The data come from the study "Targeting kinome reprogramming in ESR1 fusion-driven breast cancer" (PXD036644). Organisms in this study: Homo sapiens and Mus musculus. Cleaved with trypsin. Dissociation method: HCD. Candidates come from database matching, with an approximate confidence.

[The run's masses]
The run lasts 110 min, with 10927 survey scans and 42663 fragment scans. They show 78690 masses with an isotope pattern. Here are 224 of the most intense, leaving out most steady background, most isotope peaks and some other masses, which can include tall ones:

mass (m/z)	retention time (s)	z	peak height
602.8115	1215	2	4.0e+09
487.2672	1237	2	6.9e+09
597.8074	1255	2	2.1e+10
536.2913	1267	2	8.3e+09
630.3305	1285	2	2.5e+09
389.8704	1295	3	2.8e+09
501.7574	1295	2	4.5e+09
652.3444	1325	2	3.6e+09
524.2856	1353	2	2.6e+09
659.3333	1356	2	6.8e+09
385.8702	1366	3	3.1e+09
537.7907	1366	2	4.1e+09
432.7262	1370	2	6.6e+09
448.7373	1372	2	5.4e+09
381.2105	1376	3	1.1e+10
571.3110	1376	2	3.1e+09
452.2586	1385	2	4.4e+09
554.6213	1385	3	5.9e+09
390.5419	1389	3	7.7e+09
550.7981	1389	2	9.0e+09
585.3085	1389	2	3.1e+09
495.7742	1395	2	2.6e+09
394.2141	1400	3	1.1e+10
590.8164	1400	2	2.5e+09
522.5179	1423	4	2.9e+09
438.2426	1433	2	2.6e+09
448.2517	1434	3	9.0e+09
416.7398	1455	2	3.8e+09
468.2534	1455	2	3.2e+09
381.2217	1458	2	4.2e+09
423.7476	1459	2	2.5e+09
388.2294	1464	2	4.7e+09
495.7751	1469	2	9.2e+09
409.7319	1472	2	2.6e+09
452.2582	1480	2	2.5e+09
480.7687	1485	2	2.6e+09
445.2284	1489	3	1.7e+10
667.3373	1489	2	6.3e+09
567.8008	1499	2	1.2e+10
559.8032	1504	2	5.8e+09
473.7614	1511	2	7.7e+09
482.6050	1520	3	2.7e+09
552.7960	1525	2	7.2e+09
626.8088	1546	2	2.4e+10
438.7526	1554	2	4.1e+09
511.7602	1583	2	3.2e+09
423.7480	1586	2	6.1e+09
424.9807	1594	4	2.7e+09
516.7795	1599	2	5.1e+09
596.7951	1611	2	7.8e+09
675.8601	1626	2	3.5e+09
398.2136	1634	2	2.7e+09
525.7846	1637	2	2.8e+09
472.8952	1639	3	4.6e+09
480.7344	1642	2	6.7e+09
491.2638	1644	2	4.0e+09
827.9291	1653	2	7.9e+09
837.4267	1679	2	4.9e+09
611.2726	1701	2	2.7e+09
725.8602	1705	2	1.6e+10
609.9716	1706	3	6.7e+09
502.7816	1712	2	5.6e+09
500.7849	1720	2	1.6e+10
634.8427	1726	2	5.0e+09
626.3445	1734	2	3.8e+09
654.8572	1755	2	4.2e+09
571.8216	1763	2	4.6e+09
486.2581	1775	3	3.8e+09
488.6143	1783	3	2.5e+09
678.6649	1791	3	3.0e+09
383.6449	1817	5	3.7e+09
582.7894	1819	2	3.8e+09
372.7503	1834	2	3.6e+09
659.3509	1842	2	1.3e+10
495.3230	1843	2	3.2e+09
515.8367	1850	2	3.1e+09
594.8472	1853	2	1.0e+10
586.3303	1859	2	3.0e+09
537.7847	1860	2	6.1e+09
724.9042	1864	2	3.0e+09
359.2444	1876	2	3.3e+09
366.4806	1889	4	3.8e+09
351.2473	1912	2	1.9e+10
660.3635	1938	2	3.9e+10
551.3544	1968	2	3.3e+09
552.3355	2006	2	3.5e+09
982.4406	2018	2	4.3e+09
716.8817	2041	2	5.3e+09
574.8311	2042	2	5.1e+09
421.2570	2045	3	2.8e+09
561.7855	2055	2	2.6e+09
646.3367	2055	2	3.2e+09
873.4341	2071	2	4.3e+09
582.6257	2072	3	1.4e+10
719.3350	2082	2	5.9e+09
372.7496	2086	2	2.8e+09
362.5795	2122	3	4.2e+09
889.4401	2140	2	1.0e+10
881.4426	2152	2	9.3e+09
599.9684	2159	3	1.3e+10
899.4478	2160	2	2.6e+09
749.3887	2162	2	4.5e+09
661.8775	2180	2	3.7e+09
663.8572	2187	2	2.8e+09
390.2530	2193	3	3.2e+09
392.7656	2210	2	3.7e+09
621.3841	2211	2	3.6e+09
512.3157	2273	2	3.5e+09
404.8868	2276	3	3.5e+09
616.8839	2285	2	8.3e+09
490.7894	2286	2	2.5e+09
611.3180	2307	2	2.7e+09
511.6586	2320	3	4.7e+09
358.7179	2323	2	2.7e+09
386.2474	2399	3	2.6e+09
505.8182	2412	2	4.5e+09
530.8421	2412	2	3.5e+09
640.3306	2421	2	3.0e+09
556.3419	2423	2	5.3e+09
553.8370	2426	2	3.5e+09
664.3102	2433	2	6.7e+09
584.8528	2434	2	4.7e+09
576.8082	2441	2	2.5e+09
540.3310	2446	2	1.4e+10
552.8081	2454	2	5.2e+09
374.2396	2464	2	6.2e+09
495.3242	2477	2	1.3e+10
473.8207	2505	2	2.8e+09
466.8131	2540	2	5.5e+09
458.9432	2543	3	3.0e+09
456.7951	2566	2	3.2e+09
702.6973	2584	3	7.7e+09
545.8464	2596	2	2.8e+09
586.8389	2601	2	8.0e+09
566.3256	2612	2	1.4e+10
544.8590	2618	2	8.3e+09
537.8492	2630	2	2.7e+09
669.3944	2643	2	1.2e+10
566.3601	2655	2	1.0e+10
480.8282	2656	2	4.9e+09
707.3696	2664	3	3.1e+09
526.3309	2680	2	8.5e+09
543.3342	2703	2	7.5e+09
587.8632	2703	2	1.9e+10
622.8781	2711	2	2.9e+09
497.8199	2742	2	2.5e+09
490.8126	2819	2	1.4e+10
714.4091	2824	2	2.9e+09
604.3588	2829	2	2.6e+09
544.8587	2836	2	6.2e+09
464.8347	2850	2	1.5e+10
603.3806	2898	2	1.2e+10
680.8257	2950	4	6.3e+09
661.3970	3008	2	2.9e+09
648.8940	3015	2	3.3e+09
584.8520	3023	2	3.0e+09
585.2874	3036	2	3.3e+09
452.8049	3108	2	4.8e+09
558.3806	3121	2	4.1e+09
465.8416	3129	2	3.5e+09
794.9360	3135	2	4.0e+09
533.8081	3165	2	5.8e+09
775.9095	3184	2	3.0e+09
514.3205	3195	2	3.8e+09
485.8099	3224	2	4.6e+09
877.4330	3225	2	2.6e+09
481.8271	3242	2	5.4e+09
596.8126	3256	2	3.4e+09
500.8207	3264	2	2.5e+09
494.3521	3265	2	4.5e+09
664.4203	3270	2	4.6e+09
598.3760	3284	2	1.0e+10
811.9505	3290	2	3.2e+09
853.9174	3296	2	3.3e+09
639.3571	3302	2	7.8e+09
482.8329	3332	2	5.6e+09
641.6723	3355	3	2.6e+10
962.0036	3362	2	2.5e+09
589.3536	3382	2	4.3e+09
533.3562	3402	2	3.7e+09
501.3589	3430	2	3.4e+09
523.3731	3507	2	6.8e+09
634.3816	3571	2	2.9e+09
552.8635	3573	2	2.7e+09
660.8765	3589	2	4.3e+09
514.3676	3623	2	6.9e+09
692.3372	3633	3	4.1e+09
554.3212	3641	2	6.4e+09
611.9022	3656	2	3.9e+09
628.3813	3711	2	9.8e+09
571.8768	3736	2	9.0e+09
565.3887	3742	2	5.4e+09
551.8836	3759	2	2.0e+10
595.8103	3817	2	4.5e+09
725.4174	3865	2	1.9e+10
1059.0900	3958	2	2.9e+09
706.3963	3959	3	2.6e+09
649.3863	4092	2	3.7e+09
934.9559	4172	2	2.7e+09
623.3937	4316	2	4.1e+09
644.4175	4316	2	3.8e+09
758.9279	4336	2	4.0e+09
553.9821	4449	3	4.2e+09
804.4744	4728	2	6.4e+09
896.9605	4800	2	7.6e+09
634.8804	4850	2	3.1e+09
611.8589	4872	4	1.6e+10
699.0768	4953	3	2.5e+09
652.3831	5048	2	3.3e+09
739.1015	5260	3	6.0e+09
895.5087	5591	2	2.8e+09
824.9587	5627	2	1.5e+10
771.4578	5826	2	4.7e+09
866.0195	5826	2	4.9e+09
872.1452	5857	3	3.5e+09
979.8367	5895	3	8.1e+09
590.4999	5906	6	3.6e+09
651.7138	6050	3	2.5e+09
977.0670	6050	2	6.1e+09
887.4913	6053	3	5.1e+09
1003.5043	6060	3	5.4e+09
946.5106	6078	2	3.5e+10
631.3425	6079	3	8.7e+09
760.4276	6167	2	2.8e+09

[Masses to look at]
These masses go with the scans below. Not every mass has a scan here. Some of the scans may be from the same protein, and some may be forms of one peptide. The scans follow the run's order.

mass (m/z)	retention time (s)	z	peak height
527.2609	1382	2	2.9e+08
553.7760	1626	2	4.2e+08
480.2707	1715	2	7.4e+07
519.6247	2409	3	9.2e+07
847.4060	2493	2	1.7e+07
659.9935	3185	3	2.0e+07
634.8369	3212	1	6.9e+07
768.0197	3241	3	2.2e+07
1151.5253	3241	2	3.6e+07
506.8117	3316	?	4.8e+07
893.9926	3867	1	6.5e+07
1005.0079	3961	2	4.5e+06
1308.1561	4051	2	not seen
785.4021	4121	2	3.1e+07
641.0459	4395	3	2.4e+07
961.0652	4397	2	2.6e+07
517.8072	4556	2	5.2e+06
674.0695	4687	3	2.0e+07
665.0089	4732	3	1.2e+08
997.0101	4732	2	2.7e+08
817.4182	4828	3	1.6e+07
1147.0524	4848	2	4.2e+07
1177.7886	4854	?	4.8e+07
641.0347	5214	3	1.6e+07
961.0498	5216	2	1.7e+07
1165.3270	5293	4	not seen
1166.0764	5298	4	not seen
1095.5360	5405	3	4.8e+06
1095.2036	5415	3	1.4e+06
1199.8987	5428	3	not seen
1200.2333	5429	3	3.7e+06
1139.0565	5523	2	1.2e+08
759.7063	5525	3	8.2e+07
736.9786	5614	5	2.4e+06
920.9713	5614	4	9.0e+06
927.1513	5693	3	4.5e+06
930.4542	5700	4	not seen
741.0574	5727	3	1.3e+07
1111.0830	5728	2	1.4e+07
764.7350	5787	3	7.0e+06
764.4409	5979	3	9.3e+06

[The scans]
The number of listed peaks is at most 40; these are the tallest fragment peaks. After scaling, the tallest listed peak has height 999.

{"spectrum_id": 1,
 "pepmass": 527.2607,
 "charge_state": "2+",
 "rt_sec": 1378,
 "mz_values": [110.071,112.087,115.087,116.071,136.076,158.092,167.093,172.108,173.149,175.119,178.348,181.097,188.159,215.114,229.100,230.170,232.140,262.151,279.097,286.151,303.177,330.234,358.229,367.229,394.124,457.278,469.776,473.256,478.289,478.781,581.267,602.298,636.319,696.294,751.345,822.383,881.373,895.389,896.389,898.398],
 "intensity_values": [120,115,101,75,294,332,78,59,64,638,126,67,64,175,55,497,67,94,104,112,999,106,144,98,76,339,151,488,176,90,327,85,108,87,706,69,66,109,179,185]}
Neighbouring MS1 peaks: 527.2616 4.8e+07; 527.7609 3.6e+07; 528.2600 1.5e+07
Fragment matches: y1 (175.119), y2 (232.140), y3 (303.177), y5 (581.267), y6 (696.294), b1 (358.229), b2 (473.256), b3 (636.319), b4 (751.345), b5 (822.383), y1-NH3 (158.092), y2-NH3 (215.114), y3-NH3 (286.151), a1 (330.234), internal DY (279.097), internal DYD (394.124), R-NH3 immonium (112.087), Y immonium (136.076), cleaved tag (230.170)
Putative peptide: [TMT6plex]-QDYDAGR
Confidence in the match: 99%
Protein: Nuclear cap-binding protein subunit 2 (NCBP2, P52298)

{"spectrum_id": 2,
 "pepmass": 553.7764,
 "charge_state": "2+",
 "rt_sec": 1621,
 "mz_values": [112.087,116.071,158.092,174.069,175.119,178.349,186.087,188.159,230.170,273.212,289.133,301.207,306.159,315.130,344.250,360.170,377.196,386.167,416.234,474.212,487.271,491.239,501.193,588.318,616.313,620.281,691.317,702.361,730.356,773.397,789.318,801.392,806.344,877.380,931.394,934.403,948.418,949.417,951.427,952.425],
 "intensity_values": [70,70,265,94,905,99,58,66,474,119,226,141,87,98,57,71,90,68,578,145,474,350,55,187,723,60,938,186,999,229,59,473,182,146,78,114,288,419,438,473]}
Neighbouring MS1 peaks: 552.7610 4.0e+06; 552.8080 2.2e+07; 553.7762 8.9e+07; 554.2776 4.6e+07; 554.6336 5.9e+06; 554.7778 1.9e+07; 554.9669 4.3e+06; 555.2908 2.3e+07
Fragment matches: y1 (175.119), y2 (306.159), y3 (377.196), y4 (491.239), y5 (620.281), y6 (691.317), y7 (806.344), b1 (301.207), b2 (416.234), b3 (487.271), b4 (616.313), b5 (730.356), b6 (801.392), y1-NH3 (158.092), y2-NH3 (289.133), y3-NH3 (360.170), y4-NH3 (474.212), y7-NH3 (789.318), a1 (273.212), a4 (588.318), a5 (702.361), a6 (773.397), internal NA (186.087), internal AEN (315.130), internal AENA (386.167), R-NH3 immonium (112.087), cleaved tag (230.170)
Putative peptide: [TMT6plex]-ADAENAMR
Confidence in the match: 99%
Protein: Nuclear cap-binding protein subunit 2 (NCBP2, P52298) (or a close relative)

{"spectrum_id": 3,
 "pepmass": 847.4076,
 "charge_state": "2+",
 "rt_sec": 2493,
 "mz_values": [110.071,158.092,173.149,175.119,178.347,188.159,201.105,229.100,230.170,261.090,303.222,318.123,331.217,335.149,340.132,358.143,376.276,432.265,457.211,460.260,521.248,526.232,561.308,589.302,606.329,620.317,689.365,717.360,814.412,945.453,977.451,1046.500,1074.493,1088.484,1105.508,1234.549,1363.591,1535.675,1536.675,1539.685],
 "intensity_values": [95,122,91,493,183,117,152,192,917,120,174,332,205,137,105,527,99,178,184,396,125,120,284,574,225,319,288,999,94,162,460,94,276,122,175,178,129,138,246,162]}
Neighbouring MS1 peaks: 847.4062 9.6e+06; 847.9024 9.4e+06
Fragment matches: y1 (175.119), y2 (335.149), y4 (521.248), y5 (620.317), y8 (977.451), y9 (1105.508), y10 (1234.549), y11 (1363.591), b1 (331.217), b2 (460.260), b3 (589.302), b4 (717.360), b5 (814.412), b6 (945.453), b7 (1074.493), y1-NH3 (158.092), y2-NH3 (318.123), y9-NH3 (1088.484), a1 (303.222), a2 (432.265), a3 (561.308), a4 (689.365), a7 (1046.500), internal PM-CO (201.105), internal PM (229.100), internal ME (261.090), internal PME-H2O (340.132), internal PME (358.143), internal PMEV (457.211), cleaved tag (230.170)
Putative peptide: [TMT6plex]-TEEQPMEVSVC[Carbamidomethyl]R
Confidence in the match: 99%
Protein: Condensin-2 complex subunit H2 (NCAPH2, Q6IBW4)

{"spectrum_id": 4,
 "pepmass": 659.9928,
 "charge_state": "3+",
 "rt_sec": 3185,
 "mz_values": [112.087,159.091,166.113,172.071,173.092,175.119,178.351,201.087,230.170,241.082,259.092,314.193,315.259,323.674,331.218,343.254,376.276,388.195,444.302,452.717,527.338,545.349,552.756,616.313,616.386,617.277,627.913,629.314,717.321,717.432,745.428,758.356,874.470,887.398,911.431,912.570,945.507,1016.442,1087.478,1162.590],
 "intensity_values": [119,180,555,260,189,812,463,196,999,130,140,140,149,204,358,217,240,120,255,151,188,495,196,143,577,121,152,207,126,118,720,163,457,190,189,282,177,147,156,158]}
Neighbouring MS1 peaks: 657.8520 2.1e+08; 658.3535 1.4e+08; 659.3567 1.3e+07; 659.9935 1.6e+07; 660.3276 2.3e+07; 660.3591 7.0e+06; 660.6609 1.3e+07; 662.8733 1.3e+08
Fragment matches: y1 (175.119), y2++ (166.113), y4++ (323.674), y5++ (388.195), y6++ (452.717), y8++ (552.756), y9++ (617.277), y11++ (717.321), b1 (331.218), b2 (444.302), b3 (545.349), b4 (616.386), b5 (745.428), b6 (874.470), b7 (945.507), y2-NH3 (314.193), y4-NH3 (629.314), y5-NH3 (758.356), y6-NH3 (887.398), y7-NH3 (1016.442), y8-NH3 (1087.478), b3-H2O (527.338), a5 (717.432), internal TA (173.092), internal AE (201.087), internal EE-H2O (241.082), internal EE (259.092), R-NH3 immonium (112.087), W immonium (159.091), cleaved tag (230.170)
Putative peptide: [TMT6plex]-TLTAEEAEEEWERR
Confidence in the match: 99%
Protein: General transcription factor IIF subunit 1 (GTF2F1, P35269)

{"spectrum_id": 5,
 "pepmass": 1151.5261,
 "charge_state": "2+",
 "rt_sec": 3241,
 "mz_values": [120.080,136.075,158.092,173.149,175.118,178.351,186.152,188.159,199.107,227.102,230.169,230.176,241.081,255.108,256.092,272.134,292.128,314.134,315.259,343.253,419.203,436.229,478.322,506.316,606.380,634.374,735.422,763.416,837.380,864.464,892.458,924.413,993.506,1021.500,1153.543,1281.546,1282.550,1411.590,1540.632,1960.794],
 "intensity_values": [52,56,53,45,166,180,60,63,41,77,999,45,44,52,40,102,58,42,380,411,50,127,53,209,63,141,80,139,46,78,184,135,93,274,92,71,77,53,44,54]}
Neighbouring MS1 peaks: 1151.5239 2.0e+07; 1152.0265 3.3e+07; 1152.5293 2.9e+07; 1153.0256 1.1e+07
Fragment matches: y1 (175.118), y3 (436.229), y8 (837.380), y9 (924.413), y12 (1281.546), b1 (343.253), b2 (506.316), b3 (634.374), b4 (763.416), b5 (892.458), b6 (1021.500), y1-NH3 (158.092), y2-NH3 (272.134), y3-NH3 (419.203), a1 (315.259), a2 (478.322), a3 (606.380), a4 (735.422), a5 (864.464), a6 (993.506), internal PE-CO (199.107), internal PE (227.102), internal YQ (292.128), internal PES (314.134), F immonium (120.080), Y immonium (136.075), cleaved tag (230.169), y12 isotope (1282.550)
Putative peptide: [TMT6plex]-IYQEEEMPESGAGSEFNR
Confidence in the match: 99%
Protein: General transcription factor IIF subunit 1 (GTF2F1, P35269)

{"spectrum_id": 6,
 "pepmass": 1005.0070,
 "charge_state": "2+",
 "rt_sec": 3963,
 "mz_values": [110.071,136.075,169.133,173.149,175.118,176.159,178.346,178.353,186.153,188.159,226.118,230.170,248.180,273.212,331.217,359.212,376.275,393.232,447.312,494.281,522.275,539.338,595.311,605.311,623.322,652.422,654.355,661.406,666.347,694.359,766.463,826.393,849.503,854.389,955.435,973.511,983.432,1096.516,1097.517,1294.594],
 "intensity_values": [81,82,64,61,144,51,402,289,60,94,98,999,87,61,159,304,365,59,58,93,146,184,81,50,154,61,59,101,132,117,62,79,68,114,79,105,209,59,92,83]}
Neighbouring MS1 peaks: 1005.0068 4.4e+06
Fragment matches: y1 (376.275), y2 (539.338), y3 (652.422), y4 (766.463), b1 (359.212), b2 (522.275), b3 (623.322), b4 (694.359), b5 (854.389), b6 (983.432), b7 (1096.516), y5-CH4SO (849.503), b3-H2O (605.311), a1 (331.217), a2 (494.281), a5 (826.393), a6 (955.435), Y immonium (136.075), cleaved tag (230.170)
Putative peptide: [TMT6plex]-EYTAC[Carbamidomethyl]ELM[Oxidation]NIYK[TMT6plex]
Confidence in the match: 99%
Protein: Phenylalanine--tRNA ligase beta subunit (FARSB, Q9NSD9)

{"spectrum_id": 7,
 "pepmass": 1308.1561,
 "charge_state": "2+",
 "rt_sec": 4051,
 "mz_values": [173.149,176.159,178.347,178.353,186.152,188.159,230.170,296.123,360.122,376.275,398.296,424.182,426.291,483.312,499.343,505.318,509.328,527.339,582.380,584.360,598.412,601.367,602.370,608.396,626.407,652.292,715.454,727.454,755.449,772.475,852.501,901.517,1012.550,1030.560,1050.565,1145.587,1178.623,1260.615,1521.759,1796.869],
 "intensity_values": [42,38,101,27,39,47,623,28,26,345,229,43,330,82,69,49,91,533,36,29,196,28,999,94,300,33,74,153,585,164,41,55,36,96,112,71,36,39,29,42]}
Fragment matches: y1 (376.275), y2 (505.318), y3 (602.370), y4 (715.454), y5 (772.475), y6 (901.517), y7 (1030.560), y8 (1145.587), y9 (1260.615), b2 (426.291), b3 (527.339), b4 (626.407), b5 (755.449), b6 (852.501), y3-H2O (584.360), y7-H2O (1012.550), y14-CH4SO (1796.869), b3-H2O (509.328), b4-H2O (608.396), b8-CH4SO (1050.565), b9-CH4SO (1178.623), b12-CH4SO (1521.759), a2 (398.296), a3 (499.343), a4 (598.412), a5 (727.454), internal PM[Oxidation]D (360.122), cleaved tag (230.170)
Putative peptide: [TMT6plex]-PVTVEPM[Oxidation]DQLDDEEGLPEK[TMT6plex]
Confidence in the match: 98%
Protein: Non-POU domain-containing octamer-binding protein (NONO, Q15233)

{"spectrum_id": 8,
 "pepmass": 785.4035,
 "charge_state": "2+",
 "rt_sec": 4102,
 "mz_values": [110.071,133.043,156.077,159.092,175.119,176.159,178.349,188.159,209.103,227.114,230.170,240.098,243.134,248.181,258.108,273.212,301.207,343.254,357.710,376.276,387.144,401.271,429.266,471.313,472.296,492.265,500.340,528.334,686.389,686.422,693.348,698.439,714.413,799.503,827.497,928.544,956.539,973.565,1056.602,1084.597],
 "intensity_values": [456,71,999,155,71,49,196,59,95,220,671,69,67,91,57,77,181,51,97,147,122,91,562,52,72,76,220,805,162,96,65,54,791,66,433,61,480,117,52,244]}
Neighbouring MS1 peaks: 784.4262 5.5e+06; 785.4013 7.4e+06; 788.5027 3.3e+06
Fragment matches: y1 (156.077), y2 (227.114), y3 (387.144), b1 (301.207), b2 (429.266), b3 (528.334), b4 (714.413), b5 (827.497), b6 (956.539), b7 (1084.597), y2-H2O (209.103), a1 (273.212), a2 (401.271), a3 (500.340), a4 (686.422), a5 (799.503), a6 (928.544), a7 (1056.602), internal EQ-H2O (240.098), internal LE (243.134), internal EQ (258.108), H immonium (110.071), C(cam) immonium (133.043), W immonium (159.092), cleaved tag (230.170)
Putative peptide: [TMT6plex]-AQVWLEQVC[Carbamidomethyl]AH
Confidence in the match: 99%
Protein: Nicotinate phosphoribosyltransferase (NAPRT, Q6XQN6)

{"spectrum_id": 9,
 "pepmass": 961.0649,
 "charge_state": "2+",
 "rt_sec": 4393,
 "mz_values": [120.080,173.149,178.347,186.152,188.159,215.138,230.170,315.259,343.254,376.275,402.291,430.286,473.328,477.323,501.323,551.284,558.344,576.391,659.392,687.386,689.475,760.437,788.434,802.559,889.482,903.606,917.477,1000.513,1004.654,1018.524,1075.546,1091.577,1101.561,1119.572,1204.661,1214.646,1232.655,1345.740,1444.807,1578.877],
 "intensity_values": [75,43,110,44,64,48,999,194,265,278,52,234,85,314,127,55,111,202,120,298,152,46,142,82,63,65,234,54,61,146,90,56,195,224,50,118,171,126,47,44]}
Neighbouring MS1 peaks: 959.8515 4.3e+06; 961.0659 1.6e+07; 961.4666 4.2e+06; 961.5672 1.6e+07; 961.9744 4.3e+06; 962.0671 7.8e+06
Fragment matches: y1 (376.275), y2 (477.323), y3 (576.391), y4 (689.475), y5 (802.559), y6 (903.606), y7 (1004.654), y13 (1578.877), b1 (343.254), b2 (430.286), b3 (501.323), b4 (558.344), b5 (687.386), b6 (788.434), b7 (917.477), b8 (1018.524), b9 (1119.572), b10 (1232.655), b11 (1345.740), b12 (1444.807), b8-H2O (1000.513), b9-H2O (1101.561), b10-H2O (1214.646), a1 (315.259), a2 (402.291), a3 (473.328), a5 (659.392), a6 (760.437), a7 (889.482), a9 (1091.577), a10 (1204.661), internal TL (215.138), cleaved tag (230.170)
Putative peptide: [TMT6plex]-LSAGETETTLLVTK[TMT6plex]
Confidence in the match: 99%
Protein: GATOR2 complex protein MIOS (MIOS, Q9NXC5)

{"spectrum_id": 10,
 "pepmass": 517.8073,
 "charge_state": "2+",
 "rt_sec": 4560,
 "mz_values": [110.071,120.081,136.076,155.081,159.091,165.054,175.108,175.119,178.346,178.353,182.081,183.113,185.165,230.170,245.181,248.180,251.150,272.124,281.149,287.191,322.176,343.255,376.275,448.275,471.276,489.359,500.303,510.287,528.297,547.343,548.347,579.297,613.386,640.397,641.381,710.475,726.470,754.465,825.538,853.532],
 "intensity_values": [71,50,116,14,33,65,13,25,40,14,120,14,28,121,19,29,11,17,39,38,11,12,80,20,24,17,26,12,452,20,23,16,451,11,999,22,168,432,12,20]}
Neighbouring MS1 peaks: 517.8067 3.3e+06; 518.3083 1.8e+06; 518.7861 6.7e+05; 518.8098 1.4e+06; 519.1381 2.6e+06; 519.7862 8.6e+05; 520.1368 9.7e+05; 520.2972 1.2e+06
Fragment matches: y1 (182.081), y2 (281.149), b1 (287.191), b3 (471.276), b4 (528.297), b5 (641.381), b6 (754.465), b7 (853.532), b4-H2O (510.287), a4 (500.303), a5 (613.386), a6 (726.470), a7 (825.538), Y immonium (136.076), cleaved tag (230.170)
Putative peptide: [TMT6plex]-GPSGLLVY
Confidence in the match: 99%
Protein: NADH-cytochrome b5 reductase 3 (CYB5R3, P00387)

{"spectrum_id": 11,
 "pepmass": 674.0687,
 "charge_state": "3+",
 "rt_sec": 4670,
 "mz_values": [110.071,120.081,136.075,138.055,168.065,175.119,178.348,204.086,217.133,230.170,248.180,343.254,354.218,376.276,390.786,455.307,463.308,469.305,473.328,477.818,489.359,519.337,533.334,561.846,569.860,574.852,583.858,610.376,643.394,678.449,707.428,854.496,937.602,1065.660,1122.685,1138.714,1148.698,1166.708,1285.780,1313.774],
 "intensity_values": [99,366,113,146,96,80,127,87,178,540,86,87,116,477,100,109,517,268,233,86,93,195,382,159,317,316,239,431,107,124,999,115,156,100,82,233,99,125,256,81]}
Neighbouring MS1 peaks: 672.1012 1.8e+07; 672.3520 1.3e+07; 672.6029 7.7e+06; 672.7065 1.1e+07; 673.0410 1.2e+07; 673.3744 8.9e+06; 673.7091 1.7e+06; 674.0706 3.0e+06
Fragment matches: y1 (376.276), y2 (463.308), y3 (610.376), y4 (707.428), y4++ (354.218), y5 (854.496), b1 (343.254), b6 (937.602), b6++ (469.305), b7 (1065.660), b7++ (533.334), b8 (1166.708), b8++ (583.858), b9 (1313.774), b4-NH3 (678.449), b8-H2O (1148.698), b8-H2O++ (574.852), a8 (1138.714), a9 (1285.780), F immonium (120.081), cleaved tag (230.170)
Putative peptide: [TMT6plex]-IRPVIEQTFPFSK[TMT6plex]
Confidence in the match: 99%
Protein: NAD(P)H oxidoreductase RTN4IP1, mitochondrial (RTN4IP1, Q8WWV3)

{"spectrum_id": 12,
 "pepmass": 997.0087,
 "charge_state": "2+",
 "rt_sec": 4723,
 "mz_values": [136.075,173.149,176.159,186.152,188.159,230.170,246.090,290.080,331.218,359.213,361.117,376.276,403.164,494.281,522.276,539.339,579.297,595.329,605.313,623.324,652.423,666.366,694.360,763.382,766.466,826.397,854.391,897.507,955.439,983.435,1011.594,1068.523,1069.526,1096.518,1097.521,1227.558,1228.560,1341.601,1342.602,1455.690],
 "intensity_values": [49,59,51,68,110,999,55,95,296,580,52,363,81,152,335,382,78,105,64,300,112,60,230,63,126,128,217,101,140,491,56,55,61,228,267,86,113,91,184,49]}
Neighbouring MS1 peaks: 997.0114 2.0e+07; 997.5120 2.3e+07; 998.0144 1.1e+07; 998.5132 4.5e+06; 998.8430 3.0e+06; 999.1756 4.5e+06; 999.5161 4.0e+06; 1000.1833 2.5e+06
Relative to scan 6, this peptide measures about 16.00 Da lighter. Recurring here: scan 6's b4, b5, b6, b7, y1, y2, y3 and y4.
Fragment matches: y1 (376.276), y2 (539.339), y3 (652.423), y4 (766.466), y5 (897.507), b1 (359.213), b2 (522.276), b3 (623.324), b4 (694.360), b5 (854.391), b6 (983.435), b7 (1096.518), b8 (1227.558), b9 (1341.601), b3-H2O (605.313), a1 (331.218), a2 (494.281), a3 (595.329), a4 (666.366), a5 (826.397), a6 (955.439), a7 (1068.523), internal MN (246.090), internal C[Carbamidomethyl]E (290.080), internal AC[Carbamidomethyl]E (361.117), internal C[Carbamidomethyl]EL (403.164), Y immonium (136.075), cleaved tag (230.170), a7 isotope (1069.526), b7 isotope (1097.521), b8 isotope (1228.560)
Putative peptide: [TMT6plex]-EYTAC[Carbamidomethyl]ELMNIYK[TMT6plex]
Confidence in the match: 99%
Protein: Phenylalanine--tRNA ligase beta subunit (FARSB, Q9NSD9)

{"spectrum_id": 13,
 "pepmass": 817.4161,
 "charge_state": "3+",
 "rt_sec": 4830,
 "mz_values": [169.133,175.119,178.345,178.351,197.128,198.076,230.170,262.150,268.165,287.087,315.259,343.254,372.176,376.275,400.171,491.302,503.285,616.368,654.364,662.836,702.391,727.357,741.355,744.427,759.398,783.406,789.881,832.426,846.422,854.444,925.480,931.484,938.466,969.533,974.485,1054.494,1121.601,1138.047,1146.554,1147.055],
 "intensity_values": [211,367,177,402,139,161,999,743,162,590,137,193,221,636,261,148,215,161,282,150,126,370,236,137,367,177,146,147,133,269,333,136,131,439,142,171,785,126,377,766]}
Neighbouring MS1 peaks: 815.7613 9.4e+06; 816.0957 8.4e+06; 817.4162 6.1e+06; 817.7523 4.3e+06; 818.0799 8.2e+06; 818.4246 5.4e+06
Fragment matches: y1 (175.119), y2 (262.150), y7 (759.398), y9 (969.533), y14++ (789.881), y17++ (974.485), y18++ (1054.494), b1 (343.254), b2 (503.285), b3 (616.368), b4 (744.427), a1 (315.259), cleaved tag (230.170)
Putative peptide: [TMT6plex]-LC[Carbamidomethyl]LQQGQLC[Carbamidomethyl]EPLPSLAESR + a sodium ion in place of a proton (+21.982 Da) (site open)
Confidence in the match: 90%
Protein: Nicotinate phosphoribosyltransferase (NAPRT, Q6XQN6)

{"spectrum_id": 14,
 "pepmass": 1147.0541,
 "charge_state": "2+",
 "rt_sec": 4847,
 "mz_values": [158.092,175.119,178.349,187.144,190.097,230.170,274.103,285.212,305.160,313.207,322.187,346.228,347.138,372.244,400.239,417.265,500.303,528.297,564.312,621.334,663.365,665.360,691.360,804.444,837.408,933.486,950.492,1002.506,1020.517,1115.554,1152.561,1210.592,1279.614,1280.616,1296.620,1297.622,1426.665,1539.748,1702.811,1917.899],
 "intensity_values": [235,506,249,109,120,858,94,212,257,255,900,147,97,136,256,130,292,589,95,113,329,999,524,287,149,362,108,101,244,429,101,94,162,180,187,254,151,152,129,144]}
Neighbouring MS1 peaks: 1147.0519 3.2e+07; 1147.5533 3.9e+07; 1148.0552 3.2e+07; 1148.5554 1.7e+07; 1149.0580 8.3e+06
Fragment matches: y1 (175.119), y2 (322.187), y4 (564.312), y5 (665.360), y7 (837.408), y8 (950.492), y11 (1296.620), y1-NH3 (158.092), y2-NH3 (305.160), b2-CH4SO (400.239), b3-CH4SO (528.297), b4-CH4SO (691.360), b5-CH4SO (804.444), b6-CH4SO (933.486), b7-CH4SO (1020.517), b9-CH4SO (1279.614), internal GDT (274.103), internal SMQ (347.138), cleaved tag (230.170), b9-CH4SO isotope (1280.616), y11 isotope (1297.622)
Putative peptide: [TMT6plex]-M[Oxidation]SQYLESMQIGDTIEFR
Confidence in the match: 90%
Protein: NADH-cytochrome b5 reductase 3 (CYB5R3, P00387)

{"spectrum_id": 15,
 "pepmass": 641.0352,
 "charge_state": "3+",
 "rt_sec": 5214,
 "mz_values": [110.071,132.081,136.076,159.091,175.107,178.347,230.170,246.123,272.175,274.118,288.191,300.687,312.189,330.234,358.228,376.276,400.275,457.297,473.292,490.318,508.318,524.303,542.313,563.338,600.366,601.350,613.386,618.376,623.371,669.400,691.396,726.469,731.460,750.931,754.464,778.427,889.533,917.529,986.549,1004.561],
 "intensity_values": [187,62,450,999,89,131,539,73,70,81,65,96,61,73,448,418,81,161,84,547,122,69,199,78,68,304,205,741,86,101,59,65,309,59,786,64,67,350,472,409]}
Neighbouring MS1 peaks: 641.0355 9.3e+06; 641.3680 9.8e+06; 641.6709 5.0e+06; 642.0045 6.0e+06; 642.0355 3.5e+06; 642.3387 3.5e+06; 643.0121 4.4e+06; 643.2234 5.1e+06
Fragment matches: y1 (376.276), y2 (490.318), y3 (618.376), y4 (731.460), b1 (358.228), b3 (542.313), b5 (754.464), b6 (917.529), b7 (1004.561), y2-NH3 (473.292), y3-H2O (600.366), y3-NH3 (601.350), b3-H2O (524.303), b4-H2O (623.371), b7-H2O (986.549), a1 (330.234), a5 (726.469), a6 (889.533), internal SW-CO (246.123), internal SW (274.118), Y immonium (136.076), W immonium (159.091), cleaved tag (230.170)
Putative peptide: [TMT6plex]-QPSVIYSWIQNK[TMT6plex]
Confidence in the match: 99%
Protein: Nucleoporin NDC1 (NDC1, Q9BTX1)

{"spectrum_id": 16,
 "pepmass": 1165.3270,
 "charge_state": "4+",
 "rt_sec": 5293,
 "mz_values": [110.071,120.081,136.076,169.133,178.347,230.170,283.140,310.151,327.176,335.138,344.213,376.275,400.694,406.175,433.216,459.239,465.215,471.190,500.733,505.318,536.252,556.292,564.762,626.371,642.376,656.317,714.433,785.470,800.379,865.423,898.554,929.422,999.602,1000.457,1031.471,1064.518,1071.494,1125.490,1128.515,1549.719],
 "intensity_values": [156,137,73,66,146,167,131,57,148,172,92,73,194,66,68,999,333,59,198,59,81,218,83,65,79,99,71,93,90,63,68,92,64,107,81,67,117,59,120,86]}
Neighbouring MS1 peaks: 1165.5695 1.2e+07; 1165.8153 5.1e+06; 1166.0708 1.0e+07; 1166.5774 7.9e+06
Fragment matches: y1 (376.275), y2 (505.318), y3 (642.376), b5 (714.433), b6 (785.470), b7 (898.554), b8 (999.602), H immonium (110.071), F immonium (120.081), cleaved tag (230.170)
Putative peptide: [TMT6plex]-LTAAQALTHPFFEPFRDPEEETEAQQPFDDSLEHEK[TMT6plex]
Confidence in the match: 60%
Protein: Mitogen-activated protein kinase 13 (MAPK13, O15264), if the peptide is right

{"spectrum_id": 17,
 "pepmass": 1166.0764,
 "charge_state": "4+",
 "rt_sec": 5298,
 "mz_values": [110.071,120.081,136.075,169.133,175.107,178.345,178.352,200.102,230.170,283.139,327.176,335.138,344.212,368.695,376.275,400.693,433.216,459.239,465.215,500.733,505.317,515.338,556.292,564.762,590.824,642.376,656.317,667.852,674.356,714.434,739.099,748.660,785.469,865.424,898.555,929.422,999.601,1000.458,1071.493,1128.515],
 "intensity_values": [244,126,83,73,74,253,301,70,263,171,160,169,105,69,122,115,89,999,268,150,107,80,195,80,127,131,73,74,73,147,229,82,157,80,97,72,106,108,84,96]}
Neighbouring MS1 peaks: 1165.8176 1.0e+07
Fragment matches: y1 (376.275), y2 (505.317), y3 (642.376), b3 (515.338), b5 (714.434), b6 (785.469), b7 (898.555), b8 (999.601), H immonium (110.071), F immonium (120.081), cleaved tag (230.170)
Putative peptide: [TMT6plex]-LTAAQALTHPFFEPFRDPEEETEAQQPFDDSLEHEK[TMT6plex] picked at isotope +3
Confidence in the match: 60%
Protein: Mitogen-activated protein kinase 13 (MAPK13, O15264), if the peptide is right

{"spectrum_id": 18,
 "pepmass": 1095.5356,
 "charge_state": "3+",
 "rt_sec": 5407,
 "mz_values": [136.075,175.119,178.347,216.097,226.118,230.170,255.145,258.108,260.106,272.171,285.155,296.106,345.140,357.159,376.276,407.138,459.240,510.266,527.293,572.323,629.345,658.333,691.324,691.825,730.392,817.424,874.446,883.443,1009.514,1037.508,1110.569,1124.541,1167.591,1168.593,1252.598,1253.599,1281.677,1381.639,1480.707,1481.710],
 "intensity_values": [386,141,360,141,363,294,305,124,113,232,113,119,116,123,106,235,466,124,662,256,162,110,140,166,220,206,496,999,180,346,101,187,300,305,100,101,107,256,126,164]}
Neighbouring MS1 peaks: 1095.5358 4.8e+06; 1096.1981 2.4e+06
Fragment matches: y1 (175.119), y2 (272.171), y5 (527.293), y6 (658.333), y8 (883.443), y10 (1110.569), y11 (1167.591), b2 (459.240), b3 (572.323), b4 (629.345), b5 (730.392), b6 (817.424), b7 (874.446), b8 (1037.508), b9 (1124.541), b10 (1252.598), b11 (1381.639), b12 (1480.707), y2-NH3 (255.145), y5-NH3 (510.266), a8 (1009.514), internal SQ (216.097), internal PQ (226.118), internal QE (258.108), internal VC[Carbamidomethyl] (260.106), internal LGN (285.155), internal SQE (345.140), internal PQM (357.159), Y immonium (136.075), cleaved tag (230.170), y11 isotope (1168.593), b10 isotope (1253.599), b12 isotope (1481.710)
Putative peptide: [TMT6plex]-NDIGTSGYSQEVVC[Carbamidomethyl]YTLGNIPQMPSAPR picked at isotope +1
Confidence in the match: 99%
Protein: Fibronectin type III domain-containing protein 3B (FNDC3B, Q53EP0)

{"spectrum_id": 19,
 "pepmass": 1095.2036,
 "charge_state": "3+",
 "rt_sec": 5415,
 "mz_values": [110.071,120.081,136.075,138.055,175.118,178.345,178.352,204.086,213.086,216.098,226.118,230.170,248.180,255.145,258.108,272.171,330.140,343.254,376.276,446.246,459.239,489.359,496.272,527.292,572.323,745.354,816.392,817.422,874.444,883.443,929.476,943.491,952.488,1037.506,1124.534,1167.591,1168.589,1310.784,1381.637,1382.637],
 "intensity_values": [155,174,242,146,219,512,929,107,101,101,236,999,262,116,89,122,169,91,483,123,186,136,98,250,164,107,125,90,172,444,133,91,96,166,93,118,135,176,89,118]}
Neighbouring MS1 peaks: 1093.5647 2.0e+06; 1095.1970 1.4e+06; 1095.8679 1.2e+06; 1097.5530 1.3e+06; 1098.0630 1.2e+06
Fragment matches: y1 (175.118), y2 (272.171), y5 (527.292), y8 (883.443), y11 (1167.591), b2 (459.239), b3 (572.323), b6 (817.422), b7 (874.444), b8 (1037.506), b9 (1124.534), b11 (1381.637), y2-NH3 (255.145), Y immonium (136.075), cleaved tag (230.170), y11 isotope (1168.589), b11 isotope (1382.637)
Putative peptide: [TMT6plex]-NDIGTSGYSQEVVC[Carbamidomethyl]YTLGNIPQMPSAPR
Confidence in the match: 90%
Protein: Fibronectin type III domain-containing protein 3B (FNDC3B, Q53EP0)

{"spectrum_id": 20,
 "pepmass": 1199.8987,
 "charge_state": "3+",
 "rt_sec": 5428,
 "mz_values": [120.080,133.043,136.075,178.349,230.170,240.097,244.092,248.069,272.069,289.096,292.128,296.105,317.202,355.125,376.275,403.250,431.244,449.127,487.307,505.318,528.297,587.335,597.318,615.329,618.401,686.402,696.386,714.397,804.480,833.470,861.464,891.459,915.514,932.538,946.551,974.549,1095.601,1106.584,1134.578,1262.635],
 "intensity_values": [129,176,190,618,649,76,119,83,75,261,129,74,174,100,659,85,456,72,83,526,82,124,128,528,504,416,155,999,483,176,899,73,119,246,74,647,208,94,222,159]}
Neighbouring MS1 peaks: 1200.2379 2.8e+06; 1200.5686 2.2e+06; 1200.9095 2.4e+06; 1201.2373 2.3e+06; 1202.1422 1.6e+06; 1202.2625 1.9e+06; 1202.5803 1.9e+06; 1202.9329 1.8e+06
Fragment matches: y1 (376.275), y2 (505.318), y3 (618.401), y4 (804.480), y5 (932.538), y6 (1095.601), b1 (317.202), b2 (431.244), b3 (528.297), b4 (615.329), b5 (714.397), b6 (861.464), b7 (974.549), b8 (1134.578), b9 (1262.635), y2-H2O (487.307), y5-NH3 (915.514), b4-H2O (597.318), b5-H2O (696.386), a2 (403.250), a4 (587.335), a5 (686.402), a6 (833.470), a7 (946.551), a8 (1106.584), internal DQ (244.092), internal C[Carbamidomethyl]S (248.069), internal C[Carbamidomethyl]Q (289.096), internal QY (292.128), internal C[Carbamidomethyl]QC[Carbamidomethyl] (449.127), F immonium (120.080), C(cam) immonium (133.043), Y immonium (136.075), cleaved tag (230.170)
Putative peptide: [TMT6plex]-SNPSVFLC[Carbamidomethyl]QC[Carbamidomethyl]SC[Carbamidomethyl]YVAEDQQYQWLEK[TMT6plex]
Confidence in the match: 99%
Protein: Proteasome assembly chaperone 1 (PSMG1, O95456)

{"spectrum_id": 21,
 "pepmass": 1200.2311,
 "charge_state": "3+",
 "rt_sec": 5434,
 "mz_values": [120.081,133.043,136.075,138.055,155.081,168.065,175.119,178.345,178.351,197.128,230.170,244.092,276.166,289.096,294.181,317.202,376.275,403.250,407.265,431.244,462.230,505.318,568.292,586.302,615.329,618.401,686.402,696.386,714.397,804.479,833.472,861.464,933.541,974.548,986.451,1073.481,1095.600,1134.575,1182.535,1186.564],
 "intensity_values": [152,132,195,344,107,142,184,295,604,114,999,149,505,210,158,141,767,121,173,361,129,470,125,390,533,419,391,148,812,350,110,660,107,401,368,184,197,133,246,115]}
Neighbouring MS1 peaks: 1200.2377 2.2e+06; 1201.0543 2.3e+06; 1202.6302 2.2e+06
Fragment matches: y1 (376.275), y2 (505.318), y3 (618.401), y4 (804.479), y6 (1095.600), b1 (317.202), b2 (431.244), b4 (615.329), b5 (714.397), b6 (861.464), b7 (974.548), b8 (1134.575), b5-H2O (696.386), a2 (403.250), a5 (686.402), a6 (833.472), internal DQ (244.092), internal C[Carbamidomethyl]Q (289.096), F immonium (120.081), C(cam) immonium (133.043), Y immonium (136.075), cleaved tag (230.170)
Putative peptide: [TMT6plex]-SNPSVFLC[Carbamidomethyl]QC[Carbamidomethyl]SC[Carbamidomethyl]YVAEDQQYQWLEK[TMT6plex] picked at isotope +1
Confidence in the match: 95%
Protein: Proteasome assembly chaperone 1 (PSMG1, O95456)

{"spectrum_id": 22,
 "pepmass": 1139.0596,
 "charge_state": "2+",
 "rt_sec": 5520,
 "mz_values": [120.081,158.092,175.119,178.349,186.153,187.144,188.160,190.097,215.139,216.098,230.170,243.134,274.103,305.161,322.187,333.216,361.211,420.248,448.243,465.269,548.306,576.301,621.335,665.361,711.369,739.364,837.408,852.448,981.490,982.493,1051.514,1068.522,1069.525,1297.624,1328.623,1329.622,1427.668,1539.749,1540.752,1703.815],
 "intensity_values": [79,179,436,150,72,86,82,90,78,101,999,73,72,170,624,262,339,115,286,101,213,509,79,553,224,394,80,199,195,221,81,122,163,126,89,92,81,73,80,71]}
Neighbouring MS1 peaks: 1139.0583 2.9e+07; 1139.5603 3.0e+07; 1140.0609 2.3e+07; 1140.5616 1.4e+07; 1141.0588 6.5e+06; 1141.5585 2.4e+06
Against scan 14, the neutral mass is about 15.99 Da lighter. Recurring here: that scan's y1, y2, y5 and y7.
Fragment matches: y1 (175.119), y2 (322.187), y5 (665.361), y7 (837.408), b1 (361.211), b2 (448.243), b3 (576.301), b4 (739.364), b5 (852.448), b6 (981.490), b7 (1068.522), y1-NH3 (158.092), y2-NH3 (305.161), a1 (333.216), a2 (420.248), a3 (548.306), a4 (711.369), internal TI-CO (187.144), internal TI (215.139), internal SQ (216.098), internal LE (243.134), internal GDT (274.103), F immonium (120.081), cleaved tag (230.170), b6 isotope (982.493), b7 isotope (1069.525)
Putative peptide: [TMT6plex]-MSQYLESMQIGDTIEFR
Confidence in the match: 99%
Protein: NADH-cytochrome b5 reductase 3 (CYB5R3, P00387)

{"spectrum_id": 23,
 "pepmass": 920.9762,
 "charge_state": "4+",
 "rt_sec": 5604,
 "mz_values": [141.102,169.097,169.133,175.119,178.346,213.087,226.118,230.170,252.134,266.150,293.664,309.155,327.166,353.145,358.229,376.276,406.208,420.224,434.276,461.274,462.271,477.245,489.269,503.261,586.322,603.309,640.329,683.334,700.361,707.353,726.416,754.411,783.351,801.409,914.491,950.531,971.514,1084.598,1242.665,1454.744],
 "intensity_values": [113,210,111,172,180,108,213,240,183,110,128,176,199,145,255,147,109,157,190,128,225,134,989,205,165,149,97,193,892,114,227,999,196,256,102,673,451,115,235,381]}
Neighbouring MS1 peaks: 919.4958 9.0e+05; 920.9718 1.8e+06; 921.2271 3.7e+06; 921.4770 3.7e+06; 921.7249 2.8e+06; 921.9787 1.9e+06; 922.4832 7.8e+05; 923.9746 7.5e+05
Fragment matches: y1 (175.119), y5 (603.309), y6 (700.361), y7 (801.409), y8 (914.491), y9 (971.514), y10 (1084.598), y12 (1242.665), y14 (1454.744), b2 (358.229), b3 (489.269), b4 (586.322), b6 (754.411), b8 (950.531), y6-NH3 (683.334), a3 (461.274), a6 (726.416), internal PA-CO (141.102), internal PA (169.097), internal PD (213.087), internal PAG (226.118), internal PPG (252.134), internal PPA (266.150), internal PAGT (327.166), internal PAPPG (420.224), internal PPAPV (462.271), cleaved tag (230.170)
Putative peptide: [TMT6plex]-GAMPPAPVPAGTPAPPGPATMMPDGTLGLTPPTTER
Confidence in the match: 90%
Protein: Non-POU domain-containing octamer-binding protein (NONO, Q15233)

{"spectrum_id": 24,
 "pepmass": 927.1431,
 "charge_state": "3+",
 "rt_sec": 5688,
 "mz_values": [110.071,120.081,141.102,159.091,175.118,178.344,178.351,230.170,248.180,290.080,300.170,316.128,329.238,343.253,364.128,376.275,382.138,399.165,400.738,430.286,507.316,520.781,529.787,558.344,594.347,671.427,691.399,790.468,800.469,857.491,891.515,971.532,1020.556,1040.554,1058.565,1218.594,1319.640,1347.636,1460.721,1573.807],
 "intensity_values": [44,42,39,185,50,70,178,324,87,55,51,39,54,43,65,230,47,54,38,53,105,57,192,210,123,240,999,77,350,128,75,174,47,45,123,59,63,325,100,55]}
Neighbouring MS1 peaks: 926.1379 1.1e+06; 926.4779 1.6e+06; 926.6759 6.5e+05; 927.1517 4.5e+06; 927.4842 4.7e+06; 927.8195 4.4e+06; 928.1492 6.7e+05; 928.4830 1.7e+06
Fragment matches: y1 (376.275), y2 (507.316), y3 (594.347), y4 (691.399), y5 (790.468), y6 (891.515), y7 (1020.556), b1 (329.238), b2 (430.286), b3 (558.344), b4 (671.427), b5 (800.469), b6 (857.491), b7 (971.532), b8 (1058.565), b9 (1218.594), b10 (1347.636), b11 (1460.721), b12 (1573.807), b8-H2O (1040.554), a10 (1319.640), internal C[Carbamidomethyl]E (290.080), internal LW (300.170), internal WE (316.128), W immonium (159.091), cleaved tag (230.170)
Putative peptide: [TMT6plex]-VTQLEGNSC[Carbamidomethyl]EILWETVPSMK[TMT6plex]
Confidence in the match: 90%
Protein: Fibronectin type III domain-containing protein 3B (FNDC3B, Q53EP0)

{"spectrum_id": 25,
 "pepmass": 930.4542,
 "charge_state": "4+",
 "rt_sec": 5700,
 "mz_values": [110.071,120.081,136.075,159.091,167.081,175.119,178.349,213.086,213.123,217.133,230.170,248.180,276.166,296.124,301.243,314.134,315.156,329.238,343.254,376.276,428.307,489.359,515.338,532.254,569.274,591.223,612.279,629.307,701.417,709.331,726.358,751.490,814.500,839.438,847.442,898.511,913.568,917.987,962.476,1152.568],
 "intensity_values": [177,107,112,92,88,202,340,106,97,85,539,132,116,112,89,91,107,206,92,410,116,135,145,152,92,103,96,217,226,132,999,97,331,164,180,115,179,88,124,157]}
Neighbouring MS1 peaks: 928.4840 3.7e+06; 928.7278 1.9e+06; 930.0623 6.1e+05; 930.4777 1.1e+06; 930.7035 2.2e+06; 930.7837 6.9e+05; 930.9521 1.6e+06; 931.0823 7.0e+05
Fragment matches: none made
Putative peptide: no peptide assigned

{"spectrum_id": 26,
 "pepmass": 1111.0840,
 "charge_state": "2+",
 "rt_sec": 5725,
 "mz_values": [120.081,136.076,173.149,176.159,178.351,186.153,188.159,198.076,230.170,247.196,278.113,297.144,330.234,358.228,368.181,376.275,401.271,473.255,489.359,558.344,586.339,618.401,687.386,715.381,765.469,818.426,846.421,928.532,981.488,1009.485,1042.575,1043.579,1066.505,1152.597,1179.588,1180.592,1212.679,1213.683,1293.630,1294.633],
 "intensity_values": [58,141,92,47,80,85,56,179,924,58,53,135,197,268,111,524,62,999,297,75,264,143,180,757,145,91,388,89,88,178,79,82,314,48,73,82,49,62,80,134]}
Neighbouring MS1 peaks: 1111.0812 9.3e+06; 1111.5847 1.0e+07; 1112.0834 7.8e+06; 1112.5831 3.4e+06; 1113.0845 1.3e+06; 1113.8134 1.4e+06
Fragment matches: y1 (376.275), y2 (489.359), y3 (618.401), y4 (765.469), y5 (928.532), y6 (1042.575), y8 (1212.679), b1 (358.228), b2 (473.255), b3 (586.339), b4 (715.381), b5 (846.421), b6 (1009.485), b7 (1066.505), b8 (1179.588), b9 (1293.630), a1 (330.234), a3 (558.344), a4 (687.386), a5 (818.426), a6 (981.488), internal NY (278.113), F immonium (120.081), Y immonium (136.076), cleaved tag (230.170), y6 isotope (1043.579), b8 isotope (1180.592), y8 isotope (1213.683)
Putative peptide: [TMT6plex]-QDLEMYGINYFEIK[TMT6plex]
Confidence in the match: 99%
Protein: Ezrin (EZR, P15311)

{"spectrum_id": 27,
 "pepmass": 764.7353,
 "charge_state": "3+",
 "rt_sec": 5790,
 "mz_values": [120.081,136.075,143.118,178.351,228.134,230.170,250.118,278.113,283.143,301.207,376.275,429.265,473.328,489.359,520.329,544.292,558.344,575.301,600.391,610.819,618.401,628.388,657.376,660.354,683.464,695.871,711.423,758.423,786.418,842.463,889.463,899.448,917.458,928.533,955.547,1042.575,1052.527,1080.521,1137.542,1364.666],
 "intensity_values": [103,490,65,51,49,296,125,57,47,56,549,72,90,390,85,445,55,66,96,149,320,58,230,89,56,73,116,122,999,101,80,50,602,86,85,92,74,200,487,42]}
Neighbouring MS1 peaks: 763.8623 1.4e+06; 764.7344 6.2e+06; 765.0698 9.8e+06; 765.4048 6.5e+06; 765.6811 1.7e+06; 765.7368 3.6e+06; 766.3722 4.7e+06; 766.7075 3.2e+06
Against scan 26, the neutral mass is about 71.03 Da heavier. Recurring here: scan 26's y1, y2, y3, y5 and y6. Moved by the same mass: that scan's b1 to 429.265 (b2 here), b2 to 544.292 (b3 here), b3 to 657.376 (b4 here), b4 to 786.418 (b5 here), b5 to 917.458 (b6 here).
Fragment matches: y1 (376.275), y2 (489.359), y3 (618.401), y5 (928.533), y6 (1042.575), b1 (301.207), b2 (429.265), b3 (544.292), b4 (657.376), b5 (786.418), b6 (917.458), b7 (1080.521), b8 (1137.542), b10 (1364.666), y3-H2O (600.391), b6-H2O (899.448), a5 (758.423), a6 (889.463), a7 (1052.527), internal IN (228.134), internal NY-CO (250.118), internal NY (278.113), F immonium (120.081), Y immonium (136.075), cleaved tag (230.170)
Putative peptide: [TMT6plex]-AQDLEMYGINYFEIK[TMT6plex]
Confidence in the match: 99%
Protein: Ezrin (EZR, P15311)

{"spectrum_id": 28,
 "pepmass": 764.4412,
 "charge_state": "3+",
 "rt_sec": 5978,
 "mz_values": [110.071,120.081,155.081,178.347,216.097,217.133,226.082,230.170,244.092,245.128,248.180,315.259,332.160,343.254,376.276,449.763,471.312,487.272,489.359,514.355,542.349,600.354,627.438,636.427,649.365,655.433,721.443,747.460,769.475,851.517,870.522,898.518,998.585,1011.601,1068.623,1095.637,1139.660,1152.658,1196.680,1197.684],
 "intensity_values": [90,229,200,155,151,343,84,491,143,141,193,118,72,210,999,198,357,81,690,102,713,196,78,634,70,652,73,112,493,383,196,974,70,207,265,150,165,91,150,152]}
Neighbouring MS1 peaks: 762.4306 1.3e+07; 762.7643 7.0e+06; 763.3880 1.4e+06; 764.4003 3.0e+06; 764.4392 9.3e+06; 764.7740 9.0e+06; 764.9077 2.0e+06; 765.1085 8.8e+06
Fragment matches: y1 (376.276), y2 (489.359), y3 (636.427), y5 (851.517), y6 (998.585), y7 (1095.637), y8 (1152.658), b1 (343.254), b2 (471.312), b3 (542.349), b4 (655.433), b5 (769.475), b6 (898.518), b7 (1011.601), b8 (1068.623), b9 (1139.660), b10 (1196.680), y4-NH3 (747.460), a1 (315.259), a3 (514.355), a4 (627.438), a6 (870.522), internal GP (155.081), internal SQ (216.097), internal PF-CO (217.133), internal NE-H2O (226.082), internal NE (244.092), internal PF (245.128), internal PFS (332.160), F immonium (120.081), cleaved tag (230.170), b10 isotope (1197.684)
Putative peptide: [TMT6plex]-IQAINEIGAGPFSQFIK[TMT6plex]
Confidence in the match: 99%
Protein: Fibronectin type III domain-containing protein 3B (FNDC3B, Q53EP0)

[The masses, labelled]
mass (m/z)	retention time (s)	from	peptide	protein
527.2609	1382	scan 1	[TMT6plex]-QDYDAGR	NCBP2
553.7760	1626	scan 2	[TMT6plex]-ADAENAMR	NCBP2 (or a close relative)
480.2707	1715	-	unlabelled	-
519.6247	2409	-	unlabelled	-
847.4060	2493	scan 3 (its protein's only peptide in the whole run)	[TMT6plex]-TEEQPMEVSVC[Carbamidomethyl]R	NCAPH2 (rests on one peptide)
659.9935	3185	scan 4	[TMT6plex]-TLTAEEAEEEWERR	GTF2F1
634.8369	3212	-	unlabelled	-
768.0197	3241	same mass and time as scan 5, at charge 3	[TMT6plex]-IYQEEEMPESGAGSEFNR	GTF2F1
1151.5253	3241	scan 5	[TMT6plex]-IYQEEEMPESGAGSEFNR	GTF2F1
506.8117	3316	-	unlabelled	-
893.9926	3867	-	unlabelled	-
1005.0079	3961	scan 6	[TMT6plex]-EYTAC[Carbamidomethyl]ELM[Oxidation]NIYK[TMT6plex]	FARSB
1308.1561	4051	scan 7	[TMT6plex]-PVTVEPM[Oxidation]DQLDDEEGLPEK[TMT6plex]	NONO
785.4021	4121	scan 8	[TMT6plex]-AQVWLEQVC[Carbamidomethyl]AH	NAPRT
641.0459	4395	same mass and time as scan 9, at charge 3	[TMT6plex]-LSAGETETTLLVTK[TMT6plex]	MIOS
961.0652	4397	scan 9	[TMT6plex]-LSAGETETTLLVTK[TMT6plex]	MIOS
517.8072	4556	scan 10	[TMT6plex]-GPSGLLVY	CYB5R3
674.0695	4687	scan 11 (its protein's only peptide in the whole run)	[TMT6plex]-IRPVIEQTFPFSK[TMT6plex]	RTN4IP1 (rests on one peptide)
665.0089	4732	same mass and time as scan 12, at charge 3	[TMT6plex]-EYTAC[Carbamidomethyl]ELMNIYK[TMT6plex]	FARSB
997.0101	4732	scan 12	[TMT6plex]-EYTAC[Carbamidomethyl]ELMNIYK[TMT6plex]	FARSB
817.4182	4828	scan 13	[TMT6plex]-LC[Carbamidomethyl]LQQGQLC[Carbamidomethyl]EPLPSLAESR with a sodium ion in place of a proton (+21.982 Da); the site is not settled	NAPRT
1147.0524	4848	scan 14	[TMT6plex]-M[Oxidation]SQYLESMQIGDTIEFR	CYB5R3
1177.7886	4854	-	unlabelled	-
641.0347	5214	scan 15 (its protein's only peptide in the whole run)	[TMT6plex]-QPSVIYSWIQNK[TMT6plex]	NDC1 (rests on one peptide)
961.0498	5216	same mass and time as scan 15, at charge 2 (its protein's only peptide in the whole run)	[TMT6plex]-QPSVIYSWIQNK[TMT6plex]	NDC1 (rests on one peptide)
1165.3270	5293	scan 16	[TMT6plex]-LTAAQALTHPFFEPFRDPEEETEAQQPFDDSLEHEK[TMT6plex] (uncertain)	MAPK13, if the peptide is right
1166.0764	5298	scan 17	[TMT6plex]-LTAAQALTHPFFEPFRDPEEETEAQQPFDDSLEHEK[TMT6plex] picked at isotope +3 (uncertain)	MAPK13, if the peptide is right
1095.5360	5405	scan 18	[TMT6plex]-NDIGTSGYSQEVVC[Carbamidomethyl]YTLGNIPQMPSAPR picked at isotope +1	FNDC3B
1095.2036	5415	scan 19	[TMT6plex]-NDIGTSGYSQEVVC[Carbamidomethyl]YTLGNIPQMPSAPR	FNDC3B
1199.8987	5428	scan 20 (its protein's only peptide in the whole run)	[TMT6plex]-SNPSVFLC[Carbamidomethyl]QC[Carbamidomethyl]SC[Carbamidomethyl]YVAEDQQYQWLEK[TMT6plex]	PSMG1 (rests on one peptide)
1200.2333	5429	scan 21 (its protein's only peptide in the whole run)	[TMT6plex]-SNPSVFLC[Carbamidomethyl]QC[Carbamidomethyl]SC[Carbamidomethyl]YVAEDQQYQWLEK[TMT6plex] picked at isotope +1	PSMG1 (rests on one peptide)
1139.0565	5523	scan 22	[TMT6plex]-MSQYLESMQIGDTIEFR	CYB5R3
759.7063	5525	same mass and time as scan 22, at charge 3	[TMT6plex]-MSQYLESMQIGDTIEFR	CYB5R3
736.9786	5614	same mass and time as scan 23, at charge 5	[TMT6plex]-GAMPPAPVPAGTPAPPGPATMMPDGTLGLTPPTTER	NONO
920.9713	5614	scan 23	[TMT6plex]-GAMPPAPVPAGTPAPPGPATMMPDGTLGLTPPTTER	NONO
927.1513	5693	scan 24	[TMT6plex]-VTQLEGNSC[Carbamidomethyl]EILWETVPSMK[TMT6plex]	FNDC3B
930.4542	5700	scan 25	unlabelled	-
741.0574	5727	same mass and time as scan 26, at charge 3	[TMT6plex]-QDLEMYGINYFEIK[TMT6plex]	EZR
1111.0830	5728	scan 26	[TMT6plex]-QDLEMYGINYFEIK[TMT6plex]	EZR
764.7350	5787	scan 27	[TMT6plex]-AQDLEMYGINYFEIK[TMT6plex]	EZR
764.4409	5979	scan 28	[TMT6plex]-IQAINEIGAGPFSQFIK[TMT6plex]	FNDC3B

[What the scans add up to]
- Scans 1 and 2: 2 peptides of Nuclear cap-binding protein subunit 2 (NCBP2, P52298). These scans cover residues 92-99 and 140-146 of its 156 residues. 1 of the peptides could also come from a close relative.
- Scans 4 and 5: 2 peptides of General transcription factor IIF subunit 1 (GTF2F1, P35269). These scans cover residues 56-73 and 154-167 of its 517 residues.
- Scans 7 and 23: 2 peptides of Non-POU domain-containing octamer-binding protein (NONO, Q15233). These scans cover residues 221-239 and 399-434 of its 471 residues.
- Scans 8 and 13: 2 peptides of Nicotinate phosphoribosyltransferase (NAPRT, Q6XQN6). These scans cover residues 246-256 and 476-494 of its 538 residues.
- Scans 10, 14 and 22: 2 peptides of NADH-cytochrome b5 reductase 3 (CYB5R3, P00387). These scans cover residues 127-151 of its 301 residues.
- Scans 18, 19, 24 and 28: 3 peptides of Fibronectin type III domain-containing protein 3B (FNDC3B, Q53EP0). These scans cover residues 455-482, 935-951 and 1062-1081 of its 1204 residues.
- Scans 26 and 27: 2 peptides of Ezrin (EZR, P15311). These scans cover residues 195-209 of its 586 residues.